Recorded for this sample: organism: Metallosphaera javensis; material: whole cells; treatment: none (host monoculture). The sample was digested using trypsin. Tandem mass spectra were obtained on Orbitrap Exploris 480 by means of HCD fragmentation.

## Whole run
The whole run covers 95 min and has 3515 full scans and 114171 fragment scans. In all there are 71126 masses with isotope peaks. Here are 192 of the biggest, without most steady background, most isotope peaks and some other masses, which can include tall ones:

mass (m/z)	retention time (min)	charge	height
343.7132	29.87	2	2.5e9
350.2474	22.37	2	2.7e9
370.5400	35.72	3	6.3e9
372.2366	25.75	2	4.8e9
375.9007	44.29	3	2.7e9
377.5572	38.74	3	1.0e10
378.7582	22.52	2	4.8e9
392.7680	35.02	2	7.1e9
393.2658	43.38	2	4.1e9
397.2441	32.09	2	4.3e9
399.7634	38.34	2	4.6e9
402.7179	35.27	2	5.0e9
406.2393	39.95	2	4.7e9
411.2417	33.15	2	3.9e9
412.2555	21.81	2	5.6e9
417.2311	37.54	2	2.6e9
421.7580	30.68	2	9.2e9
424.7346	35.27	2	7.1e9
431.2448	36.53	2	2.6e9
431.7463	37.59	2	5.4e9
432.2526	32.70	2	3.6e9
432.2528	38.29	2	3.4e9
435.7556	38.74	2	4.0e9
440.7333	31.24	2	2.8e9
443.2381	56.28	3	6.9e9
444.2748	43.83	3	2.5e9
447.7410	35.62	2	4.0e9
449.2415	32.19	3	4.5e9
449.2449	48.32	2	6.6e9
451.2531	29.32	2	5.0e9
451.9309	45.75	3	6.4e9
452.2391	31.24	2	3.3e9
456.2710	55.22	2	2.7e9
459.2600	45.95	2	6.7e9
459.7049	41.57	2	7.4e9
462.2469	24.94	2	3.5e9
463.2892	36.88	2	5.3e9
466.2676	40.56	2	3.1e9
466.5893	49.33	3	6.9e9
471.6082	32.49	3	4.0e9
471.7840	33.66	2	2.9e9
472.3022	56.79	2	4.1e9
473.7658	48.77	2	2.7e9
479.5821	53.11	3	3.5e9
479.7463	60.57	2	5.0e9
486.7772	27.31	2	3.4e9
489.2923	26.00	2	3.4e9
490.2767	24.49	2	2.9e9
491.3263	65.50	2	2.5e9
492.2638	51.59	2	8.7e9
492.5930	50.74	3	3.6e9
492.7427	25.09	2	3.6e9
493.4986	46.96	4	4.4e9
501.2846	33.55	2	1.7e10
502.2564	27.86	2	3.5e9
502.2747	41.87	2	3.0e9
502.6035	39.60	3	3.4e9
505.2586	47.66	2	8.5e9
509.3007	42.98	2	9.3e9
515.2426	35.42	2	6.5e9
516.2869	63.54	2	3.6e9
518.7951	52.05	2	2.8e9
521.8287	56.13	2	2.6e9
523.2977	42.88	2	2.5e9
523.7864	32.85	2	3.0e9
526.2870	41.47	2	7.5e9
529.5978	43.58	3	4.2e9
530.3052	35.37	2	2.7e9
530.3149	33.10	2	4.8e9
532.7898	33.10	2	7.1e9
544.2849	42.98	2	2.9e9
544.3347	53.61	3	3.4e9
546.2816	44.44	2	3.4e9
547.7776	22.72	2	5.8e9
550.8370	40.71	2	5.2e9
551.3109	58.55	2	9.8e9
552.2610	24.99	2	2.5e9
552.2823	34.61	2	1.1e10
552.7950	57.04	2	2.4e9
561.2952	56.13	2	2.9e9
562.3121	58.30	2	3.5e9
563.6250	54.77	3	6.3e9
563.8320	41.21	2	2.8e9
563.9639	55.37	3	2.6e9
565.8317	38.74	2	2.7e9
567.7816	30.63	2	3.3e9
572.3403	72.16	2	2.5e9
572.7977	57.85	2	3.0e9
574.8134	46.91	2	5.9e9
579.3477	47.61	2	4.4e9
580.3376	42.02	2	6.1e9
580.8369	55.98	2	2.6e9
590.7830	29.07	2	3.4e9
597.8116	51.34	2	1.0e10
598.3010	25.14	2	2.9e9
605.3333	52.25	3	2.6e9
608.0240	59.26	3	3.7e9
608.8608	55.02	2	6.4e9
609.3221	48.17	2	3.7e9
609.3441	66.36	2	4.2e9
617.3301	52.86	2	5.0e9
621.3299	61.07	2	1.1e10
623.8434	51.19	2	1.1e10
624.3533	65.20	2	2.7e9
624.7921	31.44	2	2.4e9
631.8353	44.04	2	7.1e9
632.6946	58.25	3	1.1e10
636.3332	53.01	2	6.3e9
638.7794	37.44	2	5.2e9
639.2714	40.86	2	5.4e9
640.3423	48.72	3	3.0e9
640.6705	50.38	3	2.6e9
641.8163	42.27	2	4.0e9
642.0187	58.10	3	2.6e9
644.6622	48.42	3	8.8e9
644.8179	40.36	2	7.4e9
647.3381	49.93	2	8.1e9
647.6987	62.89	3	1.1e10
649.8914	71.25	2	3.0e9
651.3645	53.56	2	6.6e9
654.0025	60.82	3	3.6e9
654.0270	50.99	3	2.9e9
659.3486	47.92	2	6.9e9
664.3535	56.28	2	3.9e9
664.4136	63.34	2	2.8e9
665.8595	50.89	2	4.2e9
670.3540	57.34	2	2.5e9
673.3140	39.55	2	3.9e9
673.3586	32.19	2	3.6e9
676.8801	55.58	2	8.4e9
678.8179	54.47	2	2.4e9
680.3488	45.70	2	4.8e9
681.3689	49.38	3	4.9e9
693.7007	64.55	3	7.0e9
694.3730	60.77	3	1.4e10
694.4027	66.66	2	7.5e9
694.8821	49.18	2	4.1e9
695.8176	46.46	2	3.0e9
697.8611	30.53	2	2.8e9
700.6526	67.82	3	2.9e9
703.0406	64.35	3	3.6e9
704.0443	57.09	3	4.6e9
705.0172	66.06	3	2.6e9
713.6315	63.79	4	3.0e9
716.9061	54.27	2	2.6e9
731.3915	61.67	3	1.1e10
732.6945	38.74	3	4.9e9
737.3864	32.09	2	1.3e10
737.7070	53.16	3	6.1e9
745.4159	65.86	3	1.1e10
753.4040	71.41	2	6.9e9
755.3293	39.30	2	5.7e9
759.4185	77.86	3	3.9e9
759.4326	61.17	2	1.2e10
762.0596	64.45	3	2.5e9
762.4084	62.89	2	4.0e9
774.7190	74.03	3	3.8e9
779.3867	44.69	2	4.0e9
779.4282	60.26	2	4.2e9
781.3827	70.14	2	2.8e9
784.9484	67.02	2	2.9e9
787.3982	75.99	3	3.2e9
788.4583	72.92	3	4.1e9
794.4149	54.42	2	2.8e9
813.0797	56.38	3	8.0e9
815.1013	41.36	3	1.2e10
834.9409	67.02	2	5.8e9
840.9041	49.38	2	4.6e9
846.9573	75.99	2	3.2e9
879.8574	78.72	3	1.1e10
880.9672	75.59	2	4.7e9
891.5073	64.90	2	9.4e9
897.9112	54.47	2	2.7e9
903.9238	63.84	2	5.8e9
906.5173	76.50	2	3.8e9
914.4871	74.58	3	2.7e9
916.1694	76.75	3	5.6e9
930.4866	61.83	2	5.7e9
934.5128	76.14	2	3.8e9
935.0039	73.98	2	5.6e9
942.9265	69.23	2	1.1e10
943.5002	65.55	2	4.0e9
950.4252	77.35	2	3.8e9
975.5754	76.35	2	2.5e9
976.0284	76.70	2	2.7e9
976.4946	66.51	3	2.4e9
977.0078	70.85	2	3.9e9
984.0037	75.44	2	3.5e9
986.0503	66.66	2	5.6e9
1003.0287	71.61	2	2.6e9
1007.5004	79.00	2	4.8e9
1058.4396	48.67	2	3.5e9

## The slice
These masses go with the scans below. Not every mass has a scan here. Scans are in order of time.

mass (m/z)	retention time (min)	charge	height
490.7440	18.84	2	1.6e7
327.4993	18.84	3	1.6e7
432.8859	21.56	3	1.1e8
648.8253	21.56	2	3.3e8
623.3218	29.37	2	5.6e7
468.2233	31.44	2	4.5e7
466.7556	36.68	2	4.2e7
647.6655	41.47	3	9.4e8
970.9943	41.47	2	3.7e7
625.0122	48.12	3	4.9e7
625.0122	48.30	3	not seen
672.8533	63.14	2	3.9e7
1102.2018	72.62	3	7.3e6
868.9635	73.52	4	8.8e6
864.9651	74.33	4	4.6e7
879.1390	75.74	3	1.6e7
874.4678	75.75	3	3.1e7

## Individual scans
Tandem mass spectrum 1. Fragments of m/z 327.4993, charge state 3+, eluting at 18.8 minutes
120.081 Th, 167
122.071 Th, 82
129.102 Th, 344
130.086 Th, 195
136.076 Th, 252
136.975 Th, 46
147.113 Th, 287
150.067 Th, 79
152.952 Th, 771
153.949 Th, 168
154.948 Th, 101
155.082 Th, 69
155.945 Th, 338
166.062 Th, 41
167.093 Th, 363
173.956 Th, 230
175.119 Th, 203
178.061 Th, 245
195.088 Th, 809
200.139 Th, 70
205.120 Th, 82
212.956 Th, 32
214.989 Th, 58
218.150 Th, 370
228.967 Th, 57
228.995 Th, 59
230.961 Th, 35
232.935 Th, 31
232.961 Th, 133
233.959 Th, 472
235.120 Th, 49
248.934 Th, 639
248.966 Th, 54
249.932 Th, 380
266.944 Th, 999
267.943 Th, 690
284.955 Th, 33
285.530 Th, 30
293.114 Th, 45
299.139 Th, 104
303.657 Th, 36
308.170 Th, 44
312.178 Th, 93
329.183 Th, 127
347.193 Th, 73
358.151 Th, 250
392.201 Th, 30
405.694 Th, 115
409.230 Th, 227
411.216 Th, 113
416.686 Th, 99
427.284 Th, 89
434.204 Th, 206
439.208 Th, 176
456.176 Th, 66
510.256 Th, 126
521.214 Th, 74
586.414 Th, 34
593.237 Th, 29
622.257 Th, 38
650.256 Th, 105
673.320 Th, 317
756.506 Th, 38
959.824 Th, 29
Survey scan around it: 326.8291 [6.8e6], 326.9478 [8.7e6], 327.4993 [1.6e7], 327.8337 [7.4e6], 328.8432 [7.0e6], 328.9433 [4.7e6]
Sequences that fit:
  IGHYYEAK	99%
Marked peaks:
218.150: y2
129.102: y1-H2O
673.320: y5
147.113: y1
136.076: Y immonium
434.204: y7++
130.086: y1-NH3
329.183: y3-H2O
510.256: y4
405.694: y6++
347.193: y3
200.139: y2-H2O
308.170: b3

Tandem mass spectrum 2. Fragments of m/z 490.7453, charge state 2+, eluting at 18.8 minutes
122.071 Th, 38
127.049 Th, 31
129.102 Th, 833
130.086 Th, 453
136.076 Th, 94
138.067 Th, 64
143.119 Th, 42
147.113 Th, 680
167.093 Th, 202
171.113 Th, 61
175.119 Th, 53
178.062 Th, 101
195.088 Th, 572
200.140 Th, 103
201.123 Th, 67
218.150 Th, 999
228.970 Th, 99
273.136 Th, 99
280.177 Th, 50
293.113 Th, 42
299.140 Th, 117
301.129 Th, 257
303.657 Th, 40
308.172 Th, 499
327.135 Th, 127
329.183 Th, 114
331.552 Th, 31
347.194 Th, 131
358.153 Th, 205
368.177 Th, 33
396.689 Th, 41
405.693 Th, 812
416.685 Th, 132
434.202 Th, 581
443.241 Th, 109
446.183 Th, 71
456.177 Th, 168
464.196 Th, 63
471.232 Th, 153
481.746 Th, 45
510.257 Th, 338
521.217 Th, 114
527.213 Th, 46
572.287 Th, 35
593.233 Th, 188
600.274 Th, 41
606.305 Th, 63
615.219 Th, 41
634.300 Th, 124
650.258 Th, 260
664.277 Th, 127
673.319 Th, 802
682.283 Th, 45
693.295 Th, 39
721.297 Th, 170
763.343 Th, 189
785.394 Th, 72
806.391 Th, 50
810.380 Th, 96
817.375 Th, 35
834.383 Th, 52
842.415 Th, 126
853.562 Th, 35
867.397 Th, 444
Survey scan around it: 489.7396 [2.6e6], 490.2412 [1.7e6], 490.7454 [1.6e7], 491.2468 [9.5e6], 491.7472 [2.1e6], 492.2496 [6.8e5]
Same neutral mass as scan 1, in a different charge state and at about the same time. Recurring here: that scan's b3, y1, y2, y3, y4, y5, y6++ and y7++.
Sequences that fit:
  IGHYYEAK	99%
Marked peaks:
218.150: y2
129.102: y1-H2O
405.693: y6++
673.319: y5
147.113: y1
434.202: y7++
195.088: int. GH
308.172: b3
130.086: y1-NH3
867.397: y7
510.257: y4
301.129: int. HY
358.153: int. GHY
167.093: int. GH-CO
763.343: b6
593.233: int. HYYE
456.177: int. YYE
471.232: b4
347.194: y3
327.135: int. YY
634.300: b5
299.140: int. YY-CO
521.217: int. GHYY
329.183: y3-H2O
443.241: a4
200.140: y2-H2O
273.136: int. HY-CO
810.380: y6
136.076: Y immonium
201.123: y2-NH3
606.305: a5
464.196: int. HYY
171.113: b2
834.383: b7
280.177: a3
527.213: int. YYEA
481.746: precursor-H2O++
143.119: a2
293.113: int. YE
396.689: y6-H2O++

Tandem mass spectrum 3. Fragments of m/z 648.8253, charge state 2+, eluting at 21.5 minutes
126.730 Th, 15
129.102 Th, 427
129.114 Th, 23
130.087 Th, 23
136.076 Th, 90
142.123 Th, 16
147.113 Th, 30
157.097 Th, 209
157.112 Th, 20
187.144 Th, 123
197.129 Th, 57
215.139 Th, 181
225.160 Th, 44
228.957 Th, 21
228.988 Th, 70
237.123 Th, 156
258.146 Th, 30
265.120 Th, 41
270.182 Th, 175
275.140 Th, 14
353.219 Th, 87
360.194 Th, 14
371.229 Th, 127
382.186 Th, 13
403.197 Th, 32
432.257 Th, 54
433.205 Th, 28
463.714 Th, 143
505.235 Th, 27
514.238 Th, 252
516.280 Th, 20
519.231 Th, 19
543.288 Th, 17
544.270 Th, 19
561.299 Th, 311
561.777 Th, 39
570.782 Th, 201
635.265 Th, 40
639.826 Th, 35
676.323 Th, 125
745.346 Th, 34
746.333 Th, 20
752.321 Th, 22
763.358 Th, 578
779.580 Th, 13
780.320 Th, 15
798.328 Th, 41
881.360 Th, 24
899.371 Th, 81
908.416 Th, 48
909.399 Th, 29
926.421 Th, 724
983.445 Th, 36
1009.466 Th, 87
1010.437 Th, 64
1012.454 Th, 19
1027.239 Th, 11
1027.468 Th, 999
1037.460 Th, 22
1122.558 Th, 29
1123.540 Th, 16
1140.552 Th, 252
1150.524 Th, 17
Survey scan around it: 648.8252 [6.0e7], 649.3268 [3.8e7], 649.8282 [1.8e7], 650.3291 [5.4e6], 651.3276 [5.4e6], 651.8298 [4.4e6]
Sequences that fit:
  GVITYSDEREK	99%
Marked peaks:
1027.468: y8
926.421: y7
763.358: y6
129.102: a2
561.299: y4
1140.552: y9
514.238: y8++
157.097: b2
570.782: y9++
215.139: int. IT
270.182: b3
237.123: int. TY-CO
463.714: y7++
371.229: b4
676.323: y5
187.144: int. IT-CO
136.076: Y immonium
353.219: b4-H2O
1009.466: y8-H2O
1010.437: y8-NH3
197.129: int. IT-H2O
432.257: y3
908.416: y7-H2O
265.120: int. TY
561.777: y9-H2O++
639.826: precursor-H2O++
745.346: y6-H2O
258.146: y2-H2O
147.113: y1
909.399: y7-NH3
505.235: y8-H2O++
130.087: y1-NH3
129.114: R immonium
746.333: y6-NH3
516.280: b5-H2O
544.270: y4-NH3
543.288: y4-H2O
1150.524: b10
382.186: y6++

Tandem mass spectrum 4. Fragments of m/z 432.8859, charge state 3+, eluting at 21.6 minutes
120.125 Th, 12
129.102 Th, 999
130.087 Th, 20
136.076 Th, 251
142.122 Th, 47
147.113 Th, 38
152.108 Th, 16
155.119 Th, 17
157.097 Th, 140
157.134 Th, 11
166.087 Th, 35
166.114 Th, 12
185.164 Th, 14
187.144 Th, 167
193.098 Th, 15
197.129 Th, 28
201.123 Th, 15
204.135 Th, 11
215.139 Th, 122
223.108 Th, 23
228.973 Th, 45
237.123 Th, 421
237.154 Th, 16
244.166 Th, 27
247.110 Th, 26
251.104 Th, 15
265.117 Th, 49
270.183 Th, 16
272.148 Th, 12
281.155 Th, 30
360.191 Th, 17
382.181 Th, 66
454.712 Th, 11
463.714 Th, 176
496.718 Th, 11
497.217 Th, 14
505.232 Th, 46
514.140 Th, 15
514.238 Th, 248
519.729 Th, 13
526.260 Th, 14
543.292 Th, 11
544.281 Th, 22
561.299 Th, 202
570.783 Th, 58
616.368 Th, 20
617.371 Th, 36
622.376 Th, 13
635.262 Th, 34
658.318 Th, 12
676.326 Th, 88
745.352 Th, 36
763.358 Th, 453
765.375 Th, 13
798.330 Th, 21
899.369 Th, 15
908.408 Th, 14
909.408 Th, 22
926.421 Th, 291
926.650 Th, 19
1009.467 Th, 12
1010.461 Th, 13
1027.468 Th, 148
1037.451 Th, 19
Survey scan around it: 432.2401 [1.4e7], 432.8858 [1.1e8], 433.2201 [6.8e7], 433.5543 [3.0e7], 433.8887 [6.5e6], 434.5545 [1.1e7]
Same neutral mass as scan 3, in a different charge state and at about the same time. Shared peaks include that scan's y5, y6, y6++, y7, y7++, y8, y8++ and y9++.
Sequences that fit:
  GVITYSDEREK	99%
Marked peaks:
129.102: a2
763.358: y6
237.123: int. TY-CO
926.421: y7
136.076: Y immonium
514.238: y8++
561.299: y4
463.714: y7++
187.144: int. IT-CO
1027.468: y8
157.097: b2
215.139: int. IT
676.326: y5
382.181: y6++
570.783: y9++
265.117: int. TY
505.232: y8-H2O++
147.113: y1
745.352: y6-H2O
281.155: y4++
197.129: int. IT-H2O
247.110: int. TY-H2O
223.108: int. YS-CO
130.087: y1-NH3
270.183: b3
251.104: int. YS
908.408: y7-H2O
658.318: y5-H2O
272.148: y4-H2O++
1009.467: y8-H2O
543.292: y4-H2O
454.712: y7-H2O++

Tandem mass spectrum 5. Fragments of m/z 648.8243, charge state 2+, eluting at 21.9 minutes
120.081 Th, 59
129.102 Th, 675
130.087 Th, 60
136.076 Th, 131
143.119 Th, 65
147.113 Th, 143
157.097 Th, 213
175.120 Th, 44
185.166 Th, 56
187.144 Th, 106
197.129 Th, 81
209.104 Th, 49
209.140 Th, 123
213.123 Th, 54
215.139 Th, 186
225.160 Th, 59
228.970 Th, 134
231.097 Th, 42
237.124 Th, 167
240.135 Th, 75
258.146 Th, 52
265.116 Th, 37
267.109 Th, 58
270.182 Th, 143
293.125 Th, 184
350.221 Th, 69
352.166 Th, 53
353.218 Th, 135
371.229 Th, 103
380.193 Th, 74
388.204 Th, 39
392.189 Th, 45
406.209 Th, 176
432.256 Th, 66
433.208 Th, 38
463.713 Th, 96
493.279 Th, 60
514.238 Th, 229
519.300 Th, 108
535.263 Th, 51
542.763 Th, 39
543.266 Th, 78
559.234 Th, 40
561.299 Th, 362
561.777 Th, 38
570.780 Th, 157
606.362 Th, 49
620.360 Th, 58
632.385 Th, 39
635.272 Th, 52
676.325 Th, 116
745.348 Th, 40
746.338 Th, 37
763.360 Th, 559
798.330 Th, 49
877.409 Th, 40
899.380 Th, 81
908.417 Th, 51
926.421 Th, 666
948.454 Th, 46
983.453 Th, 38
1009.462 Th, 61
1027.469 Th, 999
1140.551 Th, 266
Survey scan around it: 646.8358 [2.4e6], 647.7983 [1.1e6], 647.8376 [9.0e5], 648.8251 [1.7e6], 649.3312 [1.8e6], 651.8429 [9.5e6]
The same neutral mass as scan 4, in a different charge state and at about the same time. The peaks in common include that scan's y4, y5, y6, y7, y7++, y8, y8++ and y9++.
Sequences that fit:
  GVITYSDEREK	99%
Marked peaks:
1027.469: y8
129.102: a2
926.421: y7
763.360: y6
561.299: y4
1140.551: y9
514.238: y8++
157.097: b2
215.139: int. IT
237.124: int. TY-CO
570.780: y9++
270.182: b3
147.113: y1
353.218: b4-H2O
136.076: Y immonium
676.325: y5
187.144: int. IT-CO
371.229: b4
463.713: y7++
197.129: int. IT-H2O
432.256: y3
1009.462: y8-H2O
130.087: y1-NH3
258.146: y2-H2O
908.417: y7-H2O
745.348: y6-H2O
561.777: y9-H2O++
265.116: int. TY
746.338: y6-NH3

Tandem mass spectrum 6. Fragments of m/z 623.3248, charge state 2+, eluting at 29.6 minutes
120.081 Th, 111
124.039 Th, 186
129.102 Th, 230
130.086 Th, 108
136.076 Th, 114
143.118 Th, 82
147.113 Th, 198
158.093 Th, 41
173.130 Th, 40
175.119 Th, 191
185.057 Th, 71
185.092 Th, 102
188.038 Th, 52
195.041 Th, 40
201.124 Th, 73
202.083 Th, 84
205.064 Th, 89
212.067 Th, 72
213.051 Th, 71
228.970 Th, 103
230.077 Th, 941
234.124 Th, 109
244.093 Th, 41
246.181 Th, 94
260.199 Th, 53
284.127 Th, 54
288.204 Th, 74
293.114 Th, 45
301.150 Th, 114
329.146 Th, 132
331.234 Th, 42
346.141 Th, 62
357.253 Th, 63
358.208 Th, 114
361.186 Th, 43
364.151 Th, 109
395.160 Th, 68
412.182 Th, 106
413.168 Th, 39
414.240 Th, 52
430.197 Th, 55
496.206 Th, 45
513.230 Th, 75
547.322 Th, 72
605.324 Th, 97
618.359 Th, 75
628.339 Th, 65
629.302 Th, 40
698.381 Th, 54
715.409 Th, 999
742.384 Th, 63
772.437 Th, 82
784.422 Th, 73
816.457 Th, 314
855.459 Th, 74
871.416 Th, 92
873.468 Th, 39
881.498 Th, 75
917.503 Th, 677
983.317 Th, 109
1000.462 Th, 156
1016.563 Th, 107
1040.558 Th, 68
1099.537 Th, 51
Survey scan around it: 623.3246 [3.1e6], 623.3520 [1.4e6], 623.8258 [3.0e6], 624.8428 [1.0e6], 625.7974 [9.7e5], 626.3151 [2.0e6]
Sequences that fit:
  DNVTTPAGTTIR	99%
Marked peaks:
715.409: y7
230.077: b2
917.503: y9
816.457: y8
175.119: y1
329.146: b3
301.150: a3
358.208: y7++
412.182: b4-H2O
202.083: a2
618.359: y6
513.230: b5-H2O
288.204: y2
201.124: int. VT
212.067: b2-H2O
547.322: y5
213.051: b2-NH3
430.197: b4
698.381: y7-NH3
158.093: y1-NH3
173.130: int. VT-CO
413.168: b4-NH3

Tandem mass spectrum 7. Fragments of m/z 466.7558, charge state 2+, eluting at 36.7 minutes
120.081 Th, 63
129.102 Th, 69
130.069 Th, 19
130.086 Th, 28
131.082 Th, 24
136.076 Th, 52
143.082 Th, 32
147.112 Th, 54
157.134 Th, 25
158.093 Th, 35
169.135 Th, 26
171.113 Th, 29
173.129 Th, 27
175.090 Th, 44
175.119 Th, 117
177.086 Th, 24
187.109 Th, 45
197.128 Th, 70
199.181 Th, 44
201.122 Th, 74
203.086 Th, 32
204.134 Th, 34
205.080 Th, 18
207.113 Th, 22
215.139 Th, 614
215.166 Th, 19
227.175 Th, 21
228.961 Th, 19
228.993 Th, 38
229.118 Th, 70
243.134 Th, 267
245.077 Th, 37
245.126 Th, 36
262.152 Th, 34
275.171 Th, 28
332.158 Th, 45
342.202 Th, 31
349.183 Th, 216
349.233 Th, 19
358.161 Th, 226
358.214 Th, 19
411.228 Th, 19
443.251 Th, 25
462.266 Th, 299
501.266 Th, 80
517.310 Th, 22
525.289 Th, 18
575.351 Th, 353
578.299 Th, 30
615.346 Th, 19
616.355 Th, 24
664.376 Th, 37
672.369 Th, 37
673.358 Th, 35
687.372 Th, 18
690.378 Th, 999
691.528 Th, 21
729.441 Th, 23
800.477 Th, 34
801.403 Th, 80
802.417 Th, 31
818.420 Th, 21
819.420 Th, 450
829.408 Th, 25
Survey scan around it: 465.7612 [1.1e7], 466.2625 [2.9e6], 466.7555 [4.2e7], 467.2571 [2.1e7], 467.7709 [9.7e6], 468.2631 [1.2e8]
Sequences that fit: no peptide assigned

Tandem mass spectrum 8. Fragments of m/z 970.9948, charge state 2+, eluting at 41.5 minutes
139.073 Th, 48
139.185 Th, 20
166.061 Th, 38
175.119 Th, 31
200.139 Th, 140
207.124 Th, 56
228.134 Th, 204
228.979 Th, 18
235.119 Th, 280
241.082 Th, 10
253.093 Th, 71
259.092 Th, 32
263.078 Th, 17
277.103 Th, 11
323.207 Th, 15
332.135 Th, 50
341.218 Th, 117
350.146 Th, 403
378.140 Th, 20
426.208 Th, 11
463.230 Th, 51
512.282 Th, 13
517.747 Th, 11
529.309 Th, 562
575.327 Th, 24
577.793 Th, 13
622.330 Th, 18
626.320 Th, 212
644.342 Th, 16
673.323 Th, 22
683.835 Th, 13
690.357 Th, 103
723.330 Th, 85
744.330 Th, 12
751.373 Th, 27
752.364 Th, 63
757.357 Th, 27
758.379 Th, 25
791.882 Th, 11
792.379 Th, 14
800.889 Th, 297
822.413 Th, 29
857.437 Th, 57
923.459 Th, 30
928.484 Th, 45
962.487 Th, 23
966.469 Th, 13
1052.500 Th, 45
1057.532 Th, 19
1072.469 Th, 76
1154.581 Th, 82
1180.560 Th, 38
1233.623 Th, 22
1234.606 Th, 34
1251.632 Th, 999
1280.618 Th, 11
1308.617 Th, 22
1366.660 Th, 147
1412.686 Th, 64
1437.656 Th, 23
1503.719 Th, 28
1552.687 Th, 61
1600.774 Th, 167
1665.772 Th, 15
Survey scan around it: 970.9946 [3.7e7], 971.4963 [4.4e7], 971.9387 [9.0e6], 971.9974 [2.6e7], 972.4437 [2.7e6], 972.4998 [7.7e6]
Sequences that fit:
  NLLPHDPPEAVNDPSGIR	99%
Marked peaks:
1251.632: y12
529.309: y5
350.146: int. PHD
800.889: y15++
235.119: int. PH
626.320: y12++
228.134: b2
1600.774: y15
1366.660: y13
200.139: a2
341.218: b3
690.357: b6
1154.581: y11
253.093: int. HD
1412.686: b13
752.364: y14++
207.124: int. PH-CO
463.230: int. LPHD
928.484: y9
1234.606: y12-NH3
175.119: y1
1503.719: y14
758.379: y7
575.327: b5
962.487: precursor-NH3++
1233.623: y12-H2O
1057.532: y10
644.342: y6
323.207: b3-H2O
792.379: y15-NH3++
683.835: y13++
512.282: y5-NH3
577.793: y11++
791.882: y15-H2O++
1280.618: b12-NH3

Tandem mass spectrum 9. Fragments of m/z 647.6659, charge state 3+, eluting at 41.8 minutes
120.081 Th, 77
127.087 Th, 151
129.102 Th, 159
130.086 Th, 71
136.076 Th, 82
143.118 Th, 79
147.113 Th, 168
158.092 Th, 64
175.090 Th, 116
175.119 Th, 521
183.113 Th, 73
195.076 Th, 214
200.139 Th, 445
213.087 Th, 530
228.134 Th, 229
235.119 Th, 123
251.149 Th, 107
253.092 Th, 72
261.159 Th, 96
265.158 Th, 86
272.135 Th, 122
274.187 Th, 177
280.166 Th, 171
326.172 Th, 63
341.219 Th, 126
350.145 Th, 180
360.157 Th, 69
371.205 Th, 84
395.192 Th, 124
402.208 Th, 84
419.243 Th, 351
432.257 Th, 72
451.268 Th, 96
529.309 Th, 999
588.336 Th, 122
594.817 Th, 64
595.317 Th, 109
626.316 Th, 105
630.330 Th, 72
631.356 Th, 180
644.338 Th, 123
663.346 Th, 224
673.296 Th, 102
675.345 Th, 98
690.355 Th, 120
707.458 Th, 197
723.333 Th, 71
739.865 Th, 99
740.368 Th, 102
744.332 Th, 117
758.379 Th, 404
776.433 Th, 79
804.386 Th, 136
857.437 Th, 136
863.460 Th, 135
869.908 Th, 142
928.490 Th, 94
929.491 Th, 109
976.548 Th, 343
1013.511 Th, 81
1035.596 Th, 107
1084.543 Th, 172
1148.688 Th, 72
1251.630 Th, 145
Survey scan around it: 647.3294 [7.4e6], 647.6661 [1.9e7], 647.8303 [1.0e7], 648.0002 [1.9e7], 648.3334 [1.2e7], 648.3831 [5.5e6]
Same neutral mass as scan 8, in a different charge state and at about the same time. Recurring here: that scan's b6, y1, y5, y6, y7, y9, y12 and y12++.
Sequences that fit:
  NLLPHDPPEAVNDPSGIR	99%
Marked peaks:
529.309: y5
175.119: y1
200.139: a2
758.379: y7
228.134: b2
350.145: int. PHD
1084.543: b10
1251.630: y12
341.219: b3
395.192: int. PPEA
644.338: y6
690.355: b6
929.491: y9 13C
626.316: y12++
673.296: int. PHDPPE
740.368: y7-H2O
928.490: y9
265.158: y5++
1013.511: b9
432.257: y4
158.092: y1-NH3

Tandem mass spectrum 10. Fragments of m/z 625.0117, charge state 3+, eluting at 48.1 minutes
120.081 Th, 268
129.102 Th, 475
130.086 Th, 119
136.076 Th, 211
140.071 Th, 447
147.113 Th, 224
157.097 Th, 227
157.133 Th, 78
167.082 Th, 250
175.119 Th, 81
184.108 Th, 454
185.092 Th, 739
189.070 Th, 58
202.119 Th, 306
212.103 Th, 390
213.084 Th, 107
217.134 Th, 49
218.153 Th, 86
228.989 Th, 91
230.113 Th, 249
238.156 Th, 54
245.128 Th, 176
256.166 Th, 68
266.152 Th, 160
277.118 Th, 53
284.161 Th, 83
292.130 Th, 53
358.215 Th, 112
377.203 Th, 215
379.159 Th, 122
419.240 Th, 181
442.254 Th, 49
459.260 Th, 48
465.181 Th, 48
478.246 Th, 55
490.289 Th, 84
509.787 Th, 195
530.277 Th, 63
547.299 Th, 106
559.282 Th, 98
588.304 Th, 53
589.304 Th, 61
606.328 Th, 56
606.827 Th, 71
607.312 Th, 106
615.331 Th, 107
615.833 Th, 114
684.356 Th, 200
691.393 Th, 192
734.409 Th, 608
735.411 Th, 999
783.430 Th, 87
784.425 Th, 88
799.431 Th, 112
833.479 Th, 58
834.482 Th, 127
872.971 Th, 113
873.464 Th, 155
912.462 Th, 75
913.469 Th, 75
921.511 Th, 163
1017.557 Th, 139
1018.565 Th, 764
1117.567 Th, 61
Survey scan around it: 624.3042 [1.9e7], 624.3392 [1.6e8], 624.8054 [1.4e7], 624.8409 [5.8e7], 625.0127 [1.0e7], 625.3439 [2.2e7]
Sequences that fit:
  KFTDYRPLSITLGYAK	80%
  something else	20%
Marked peaks:
129.102: y1-H2O
120.081: F immonium
147.113: y1
136.076: Y immonium
691.393: y12++
873.464: y15++ 13C
834.482: y8-H2O
130.086: y1-NH3
872.971: y15++
799.431: y14++
218.153: y2

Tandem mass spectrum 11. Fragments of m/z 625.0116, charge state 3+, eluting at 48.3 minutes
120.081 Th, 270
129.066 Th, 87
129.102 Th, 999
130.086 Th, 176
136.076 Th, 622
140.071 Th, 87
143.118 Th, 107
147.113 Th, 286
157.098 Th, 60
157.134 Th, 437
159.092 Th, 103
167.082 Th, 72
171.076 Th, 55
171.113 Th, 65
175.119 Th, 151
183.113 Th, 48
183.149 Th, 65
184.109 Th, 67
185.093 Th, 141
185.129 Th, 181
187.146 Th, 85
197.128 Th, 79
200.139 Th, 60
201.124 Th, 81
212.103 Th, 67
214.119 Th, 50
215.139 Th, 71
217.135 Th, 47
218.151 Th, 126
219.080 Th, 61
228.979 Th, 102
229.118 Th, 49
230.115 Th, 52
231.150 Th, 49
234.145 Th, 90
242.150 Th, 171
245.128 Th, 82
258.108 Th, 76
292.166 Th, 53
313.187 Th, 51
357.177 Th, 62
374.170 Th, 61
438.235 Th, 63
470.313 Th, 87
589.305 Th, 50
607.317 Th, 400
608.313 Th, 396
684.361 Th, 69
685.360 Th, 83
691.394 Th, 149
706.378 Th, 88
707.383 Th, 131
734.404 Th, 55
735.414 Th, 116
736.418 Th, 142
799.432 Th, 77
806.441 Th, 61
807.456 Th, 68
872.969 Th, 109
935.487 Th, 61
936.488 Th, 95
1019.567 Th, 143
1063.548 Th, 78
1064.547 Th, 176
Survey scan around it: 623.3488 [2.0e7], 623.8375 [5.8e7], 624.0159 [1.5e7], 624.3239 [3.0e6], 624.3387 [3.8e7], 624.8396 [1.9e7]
Sequences that fit:
  KFTDYRPLSITLGYAK	90%
Marked peaks:
129.102: y1-H2O
136.076: Y immonium
147.113: y1
120.081: F immonium
130.086: y1-NH3
691.394: y12++
218.151: y2
872.969: y15++
201.124: y2-NH3
799.432: y14++
438.235: y4
200.139: y2-H2O

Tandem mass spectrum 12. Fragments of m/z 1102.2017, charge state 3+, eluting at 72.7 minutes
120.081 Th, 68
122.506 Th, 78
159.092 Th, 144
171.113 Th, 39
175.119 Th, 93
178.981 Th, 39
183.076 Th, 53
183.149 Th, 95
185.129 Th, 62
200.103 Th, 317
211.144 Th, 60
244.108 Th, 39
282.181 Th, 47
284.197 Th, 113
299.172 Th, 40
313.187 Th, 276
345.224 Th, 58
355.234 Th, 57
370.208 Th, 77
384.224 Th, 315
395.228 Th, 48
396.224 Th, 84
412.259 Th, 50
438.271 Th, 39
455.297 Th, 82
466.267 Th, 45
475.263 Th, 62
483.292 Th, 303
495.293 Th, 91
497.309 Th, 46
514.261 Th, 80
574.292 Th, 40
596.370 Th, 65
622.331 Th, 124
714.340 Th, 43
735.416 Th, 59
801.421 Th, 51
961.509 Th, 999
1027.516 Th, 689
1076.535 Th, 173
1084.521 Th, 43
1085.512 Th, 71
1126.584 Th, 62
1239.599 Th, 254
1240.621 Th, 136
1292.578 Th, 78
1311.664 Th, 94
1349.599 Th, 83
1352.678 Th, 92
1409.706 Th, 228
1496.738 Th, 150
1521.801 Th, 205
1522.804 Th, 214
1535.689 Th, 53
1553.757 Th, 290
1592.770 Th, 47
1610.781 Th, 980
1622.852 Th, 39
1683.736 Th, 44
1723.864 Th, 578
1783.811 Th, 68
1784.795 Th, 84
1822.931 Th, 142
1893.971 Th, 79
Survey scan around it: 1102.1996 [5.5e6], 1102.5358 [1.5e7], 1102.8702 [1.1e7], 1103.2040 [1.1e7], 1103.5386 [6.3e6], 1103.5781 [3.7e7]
Sequences that fit:
  DRAEELGM[Oxidation]STSVGWFTPIANVPEQVNDAVR	99%
Marked peaks:
1027.516: y9
1522.804: y14 13C
1521.801: y14
159.092: W immonium
1240.621: y11
1311.664: y12
175.119: y1
1352.678: y25++
495.293: int. PIANV
396.224: int. PIAN
1349.599: b13
514.261: y9++
1292.578: b12
120.081: F immonium
1126.584: y10
345.224: y3
1535.689: b14
801.421: y7
282.181: int. PIA
714.340: b6
574.292: y5
299.172: int. IAN
1622.852: y15

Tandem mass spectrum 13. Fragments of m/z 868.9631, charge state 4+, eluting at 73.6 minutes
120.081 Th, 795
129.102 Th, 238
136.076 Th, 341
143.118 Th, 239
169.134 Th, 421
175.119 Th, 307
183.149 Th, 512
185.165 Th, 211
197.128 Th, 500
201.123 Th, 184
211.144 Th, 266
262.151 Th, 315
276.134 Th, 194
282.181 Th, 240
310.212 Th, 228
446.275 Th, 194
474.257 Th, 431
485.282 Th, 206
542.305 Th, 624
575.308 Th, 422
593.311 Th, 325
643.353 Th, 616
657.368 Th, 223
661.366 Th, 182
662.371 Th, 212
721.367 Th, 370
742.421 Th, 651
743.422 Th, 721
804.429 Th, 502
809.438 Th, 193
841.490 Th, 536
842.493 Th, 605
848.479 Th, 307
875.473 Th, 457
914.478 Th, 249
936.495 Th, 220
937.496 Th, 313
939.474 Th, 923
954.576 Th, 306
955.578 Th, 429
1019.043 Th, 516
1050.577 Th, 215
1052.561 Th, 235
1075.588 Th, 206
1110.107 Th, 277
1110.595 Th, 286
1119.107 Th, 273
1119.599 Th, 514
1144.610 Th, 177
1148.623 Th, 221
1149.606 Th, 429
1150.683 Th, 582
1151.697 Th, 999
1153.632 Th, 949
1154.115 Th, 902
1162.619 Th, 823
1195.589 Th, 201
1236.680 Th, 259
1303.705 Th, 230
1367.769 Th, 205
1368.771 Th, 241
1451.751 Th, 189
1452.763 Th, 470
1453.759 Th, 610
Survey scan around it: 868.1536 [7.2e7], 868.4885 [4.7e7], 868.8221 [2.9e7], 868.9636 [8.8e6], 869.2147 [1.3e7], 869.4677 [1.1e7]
Sequences that fit:
  AK[Methyl]IGEVMGNLASIQLRPEDLSSPIAFQM[Oxidation]AISR	35%
  something else	65%
Marked peaks:
939.474: y8
1154.115: b22-NH3++
1162.619: b22++
120.081: F immonium
743.422: b7
1019.043: b19++
1119.599: b21++ 13C
183.149: int. PI-CO
197.128: b2-NH3
875.473: y8-CH4SO
1149.606: y10
575.308: y10++
721.367: y6
593.311: y5
262.151: y2
848.479: b16++
175.119: y1
1110.595: b21-NH3++
1110.107: b21-H2O++
1119.107: b21++
211.144: int. PI
914.478: b9
282.181: int. PIA
1052.561: y9
310.212: b3-NH3
657.368: y6-CH4SO
1075.588: b20++
446.275: y4
276.134: int. FQ
201.123: int. SI
1144.610: y20++

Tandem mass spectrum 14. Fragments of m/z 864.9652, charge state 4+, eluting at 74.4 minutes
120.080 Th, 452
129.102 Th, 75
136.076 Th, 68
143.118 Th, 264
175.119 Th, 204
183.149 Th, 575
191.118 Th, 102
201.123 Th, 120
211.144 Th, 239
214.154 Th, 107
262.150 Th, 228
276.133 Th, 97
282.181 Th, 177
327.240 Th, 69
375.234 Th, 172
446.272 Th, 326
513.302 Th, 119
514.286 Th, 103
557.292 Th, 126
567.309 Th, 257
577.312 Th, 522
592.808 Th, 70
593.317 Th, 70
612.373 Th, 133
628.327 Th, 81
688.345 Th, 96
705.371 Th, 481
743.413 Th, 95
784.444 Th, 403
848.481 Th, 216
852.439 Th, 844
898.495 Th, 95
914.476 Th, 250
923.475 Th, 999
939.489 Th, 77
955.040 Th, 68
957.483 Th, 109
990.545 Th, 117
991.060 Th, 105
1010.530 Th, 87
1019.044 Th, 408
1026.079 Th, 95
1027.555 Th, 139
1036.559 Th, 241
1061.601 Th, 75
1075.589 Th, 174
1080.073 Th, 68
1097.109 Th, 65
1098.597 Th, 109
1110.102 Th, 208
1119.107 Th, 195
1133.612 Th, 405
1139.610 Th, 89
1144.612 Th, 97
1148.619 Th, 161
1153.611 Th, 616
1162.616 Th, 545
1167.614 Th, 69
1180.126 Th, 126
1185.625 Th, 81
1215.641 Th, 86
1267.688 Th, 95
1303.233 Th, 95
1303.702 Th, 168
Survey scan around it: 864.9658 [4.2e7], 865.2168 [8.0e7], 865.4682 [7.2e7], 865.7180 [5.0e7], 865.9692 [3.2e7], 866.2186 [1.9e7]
Sequences that fit:
  AK[Methyl]IGEVMGNLASIQLRPEDLSSPIAFQMAISR	85%
  something else	15%
Marked peaks:
923.475: y8
852.439: y7
1153.611: b22-H2O++
183.149: int. PI-CO
1162.616: b22++
577.312: y5
705.371: y6
120.080: F immonium
1019.044: b19++
1133.612: y10
446.272: y4
567.309: y10++
914.476: b9
1036.559: y9
211.144: int. PI
262.150: y2
848.481: b16++
1110.102: b21-H2O++
175.119: y1
1119.107: b21++
282.181: int. PIA
1075.589: b20++
375.234: y3
1027.555: b10
612.373: b6
1180.126: y21++
201.123: int. SI
513.302: b5
1098.597: b11
214.154: b2
514.286: b10++
276.133: int. FQ
688.345: y6-NH3
743.413: b7
1267.688: b24++
1010.530: b10-NH3
1215.641: y22++
1185.625: b12
593.317: b12++
1167.614: b12-H2O
327.240: b3
1080.073: y19++

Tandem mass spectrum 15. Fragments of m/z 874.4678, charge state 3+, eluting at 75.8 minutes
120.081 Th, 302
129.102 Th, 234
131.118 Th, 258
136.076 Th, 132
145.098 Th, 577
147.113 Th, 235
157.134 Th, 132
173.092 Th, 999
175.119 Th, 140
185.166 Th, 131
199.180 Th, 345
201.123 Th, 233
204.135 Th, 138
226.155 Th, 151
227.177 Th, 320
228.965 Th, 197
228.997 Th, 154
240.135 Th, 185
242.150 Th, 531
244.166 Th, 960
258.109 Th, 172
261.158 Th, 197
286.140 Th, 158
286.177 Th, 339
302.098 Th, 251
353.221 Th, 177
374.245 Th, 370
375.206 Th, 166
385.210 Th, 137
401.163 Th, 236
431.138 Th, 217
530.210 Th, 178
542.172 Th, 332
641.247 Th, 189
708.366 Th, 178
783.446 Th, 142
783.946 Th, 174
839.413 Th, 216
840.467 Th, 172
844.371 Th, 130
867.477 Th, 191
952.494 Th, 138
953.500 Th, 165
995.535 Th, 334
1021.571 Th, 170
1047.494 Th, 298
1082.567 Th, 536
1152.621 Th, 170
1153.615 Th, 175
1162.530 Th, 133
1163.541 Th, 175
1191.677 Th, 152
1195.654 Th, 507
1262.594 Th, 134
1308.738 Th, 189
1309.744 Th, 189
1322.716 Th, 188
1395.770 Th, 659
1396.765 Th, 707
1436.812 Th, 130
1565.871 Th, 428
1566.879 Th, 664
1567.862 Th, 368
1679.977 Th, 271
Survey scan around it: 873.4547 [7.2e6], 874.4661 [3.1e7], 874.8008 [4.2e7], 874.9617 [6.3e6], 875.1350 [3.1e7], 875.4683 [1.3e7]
Sequences that fit:
  TAIQEDADVIGISILSGAHLELMPK	99%
Marked peaks:
173.092: b2
244.166: y2
1396.765: y13 13C
1566.879: y15 13C
1395.770: y13
145.098: a2
1082.567: y10
1195.654: y11
1565.871: y15
286.177: b3
995.535: y9
302.098: int. DAD
147.113: y1
129.102: y1-H2O
867.477: y7
1308.738: y12
1309.744: y12 13C
783.946: y15++ 13C
375.206: y3
286.140: int. ADV
226.155: y2-H2O
783.446: y15++
385.210: int. DVIG
844.371: b8

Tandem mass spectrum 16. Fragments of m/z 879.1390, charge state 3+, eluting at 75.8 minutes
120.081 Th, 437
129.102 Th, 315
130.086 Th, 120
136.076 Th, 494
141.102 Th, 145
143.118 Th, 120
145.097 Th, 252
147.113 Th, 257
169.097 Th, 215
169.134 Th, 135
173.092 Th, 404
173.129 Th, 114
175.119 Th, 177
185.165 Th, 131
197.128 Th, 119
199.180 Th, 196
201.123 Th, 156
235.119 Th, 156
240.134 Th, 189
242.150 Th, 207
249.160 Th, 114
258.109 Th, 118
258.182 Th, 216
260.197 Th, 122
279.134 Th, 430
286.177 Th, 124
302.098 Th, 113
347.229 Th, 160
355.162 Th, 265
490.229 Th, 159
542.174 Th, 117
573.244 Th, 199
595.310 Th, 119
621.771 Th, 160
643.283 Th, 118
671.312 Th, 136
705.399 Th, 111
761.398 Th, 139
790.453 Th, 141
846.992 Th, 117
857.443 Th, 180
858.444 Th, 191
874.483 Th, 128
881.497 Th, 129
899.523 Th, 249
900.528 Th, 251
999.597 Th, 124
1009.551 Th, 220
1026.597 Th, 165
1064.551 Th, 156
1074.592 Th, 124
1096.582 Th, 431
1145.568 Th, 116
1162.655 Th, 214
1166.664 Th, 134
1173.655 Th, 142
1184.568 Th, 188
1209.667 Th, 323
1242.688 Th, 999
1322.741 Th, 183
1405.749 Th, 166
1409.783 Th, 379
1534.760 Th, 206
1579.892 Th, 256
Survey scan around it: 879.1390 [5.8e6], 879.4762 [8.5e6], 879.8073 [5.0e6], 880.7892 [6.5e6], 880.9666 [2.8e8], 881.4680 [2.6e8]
Sequences that fit: no confident match

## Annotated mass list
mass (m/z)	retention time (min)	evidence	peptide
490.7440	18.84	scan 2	IGHYYEAK
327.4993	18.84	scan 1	IGHYYEAK
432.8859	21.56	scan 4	GVITYSDEREK
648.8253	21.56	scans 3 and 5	GVITYSDEREK
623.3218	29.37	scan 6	DNVTTPAGTTIR
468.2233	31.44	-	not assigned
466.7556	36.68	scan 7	not assigned
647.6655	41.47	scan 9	NLLPHDPPEAVNDPSGIR
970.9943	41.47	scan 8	NLLPHDPPEAVNDPSGIR
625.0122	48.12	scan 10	KFTDYRPLSITLGYAK (uncertain)
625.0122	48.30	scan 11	KFTDYRPLSITLGYAK
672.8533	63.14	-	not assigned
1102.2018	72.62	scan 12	DRAEELGM[Oxidation]STSVGWFTPIANVPEQVNDAVR
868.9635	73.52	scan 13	AK[Methyl]IGEVMGNLASIQLRPEDLSSPIAFQM[Oxidation]AISR (only a guess)
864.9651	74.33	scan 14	AK[Methyl]IGEVMGNLASIQLRPEDLSSPIAFQMAISR
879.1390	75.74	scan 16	not assigned
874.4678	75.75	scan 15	TAIQEDADVIGISILSGAHLELMPK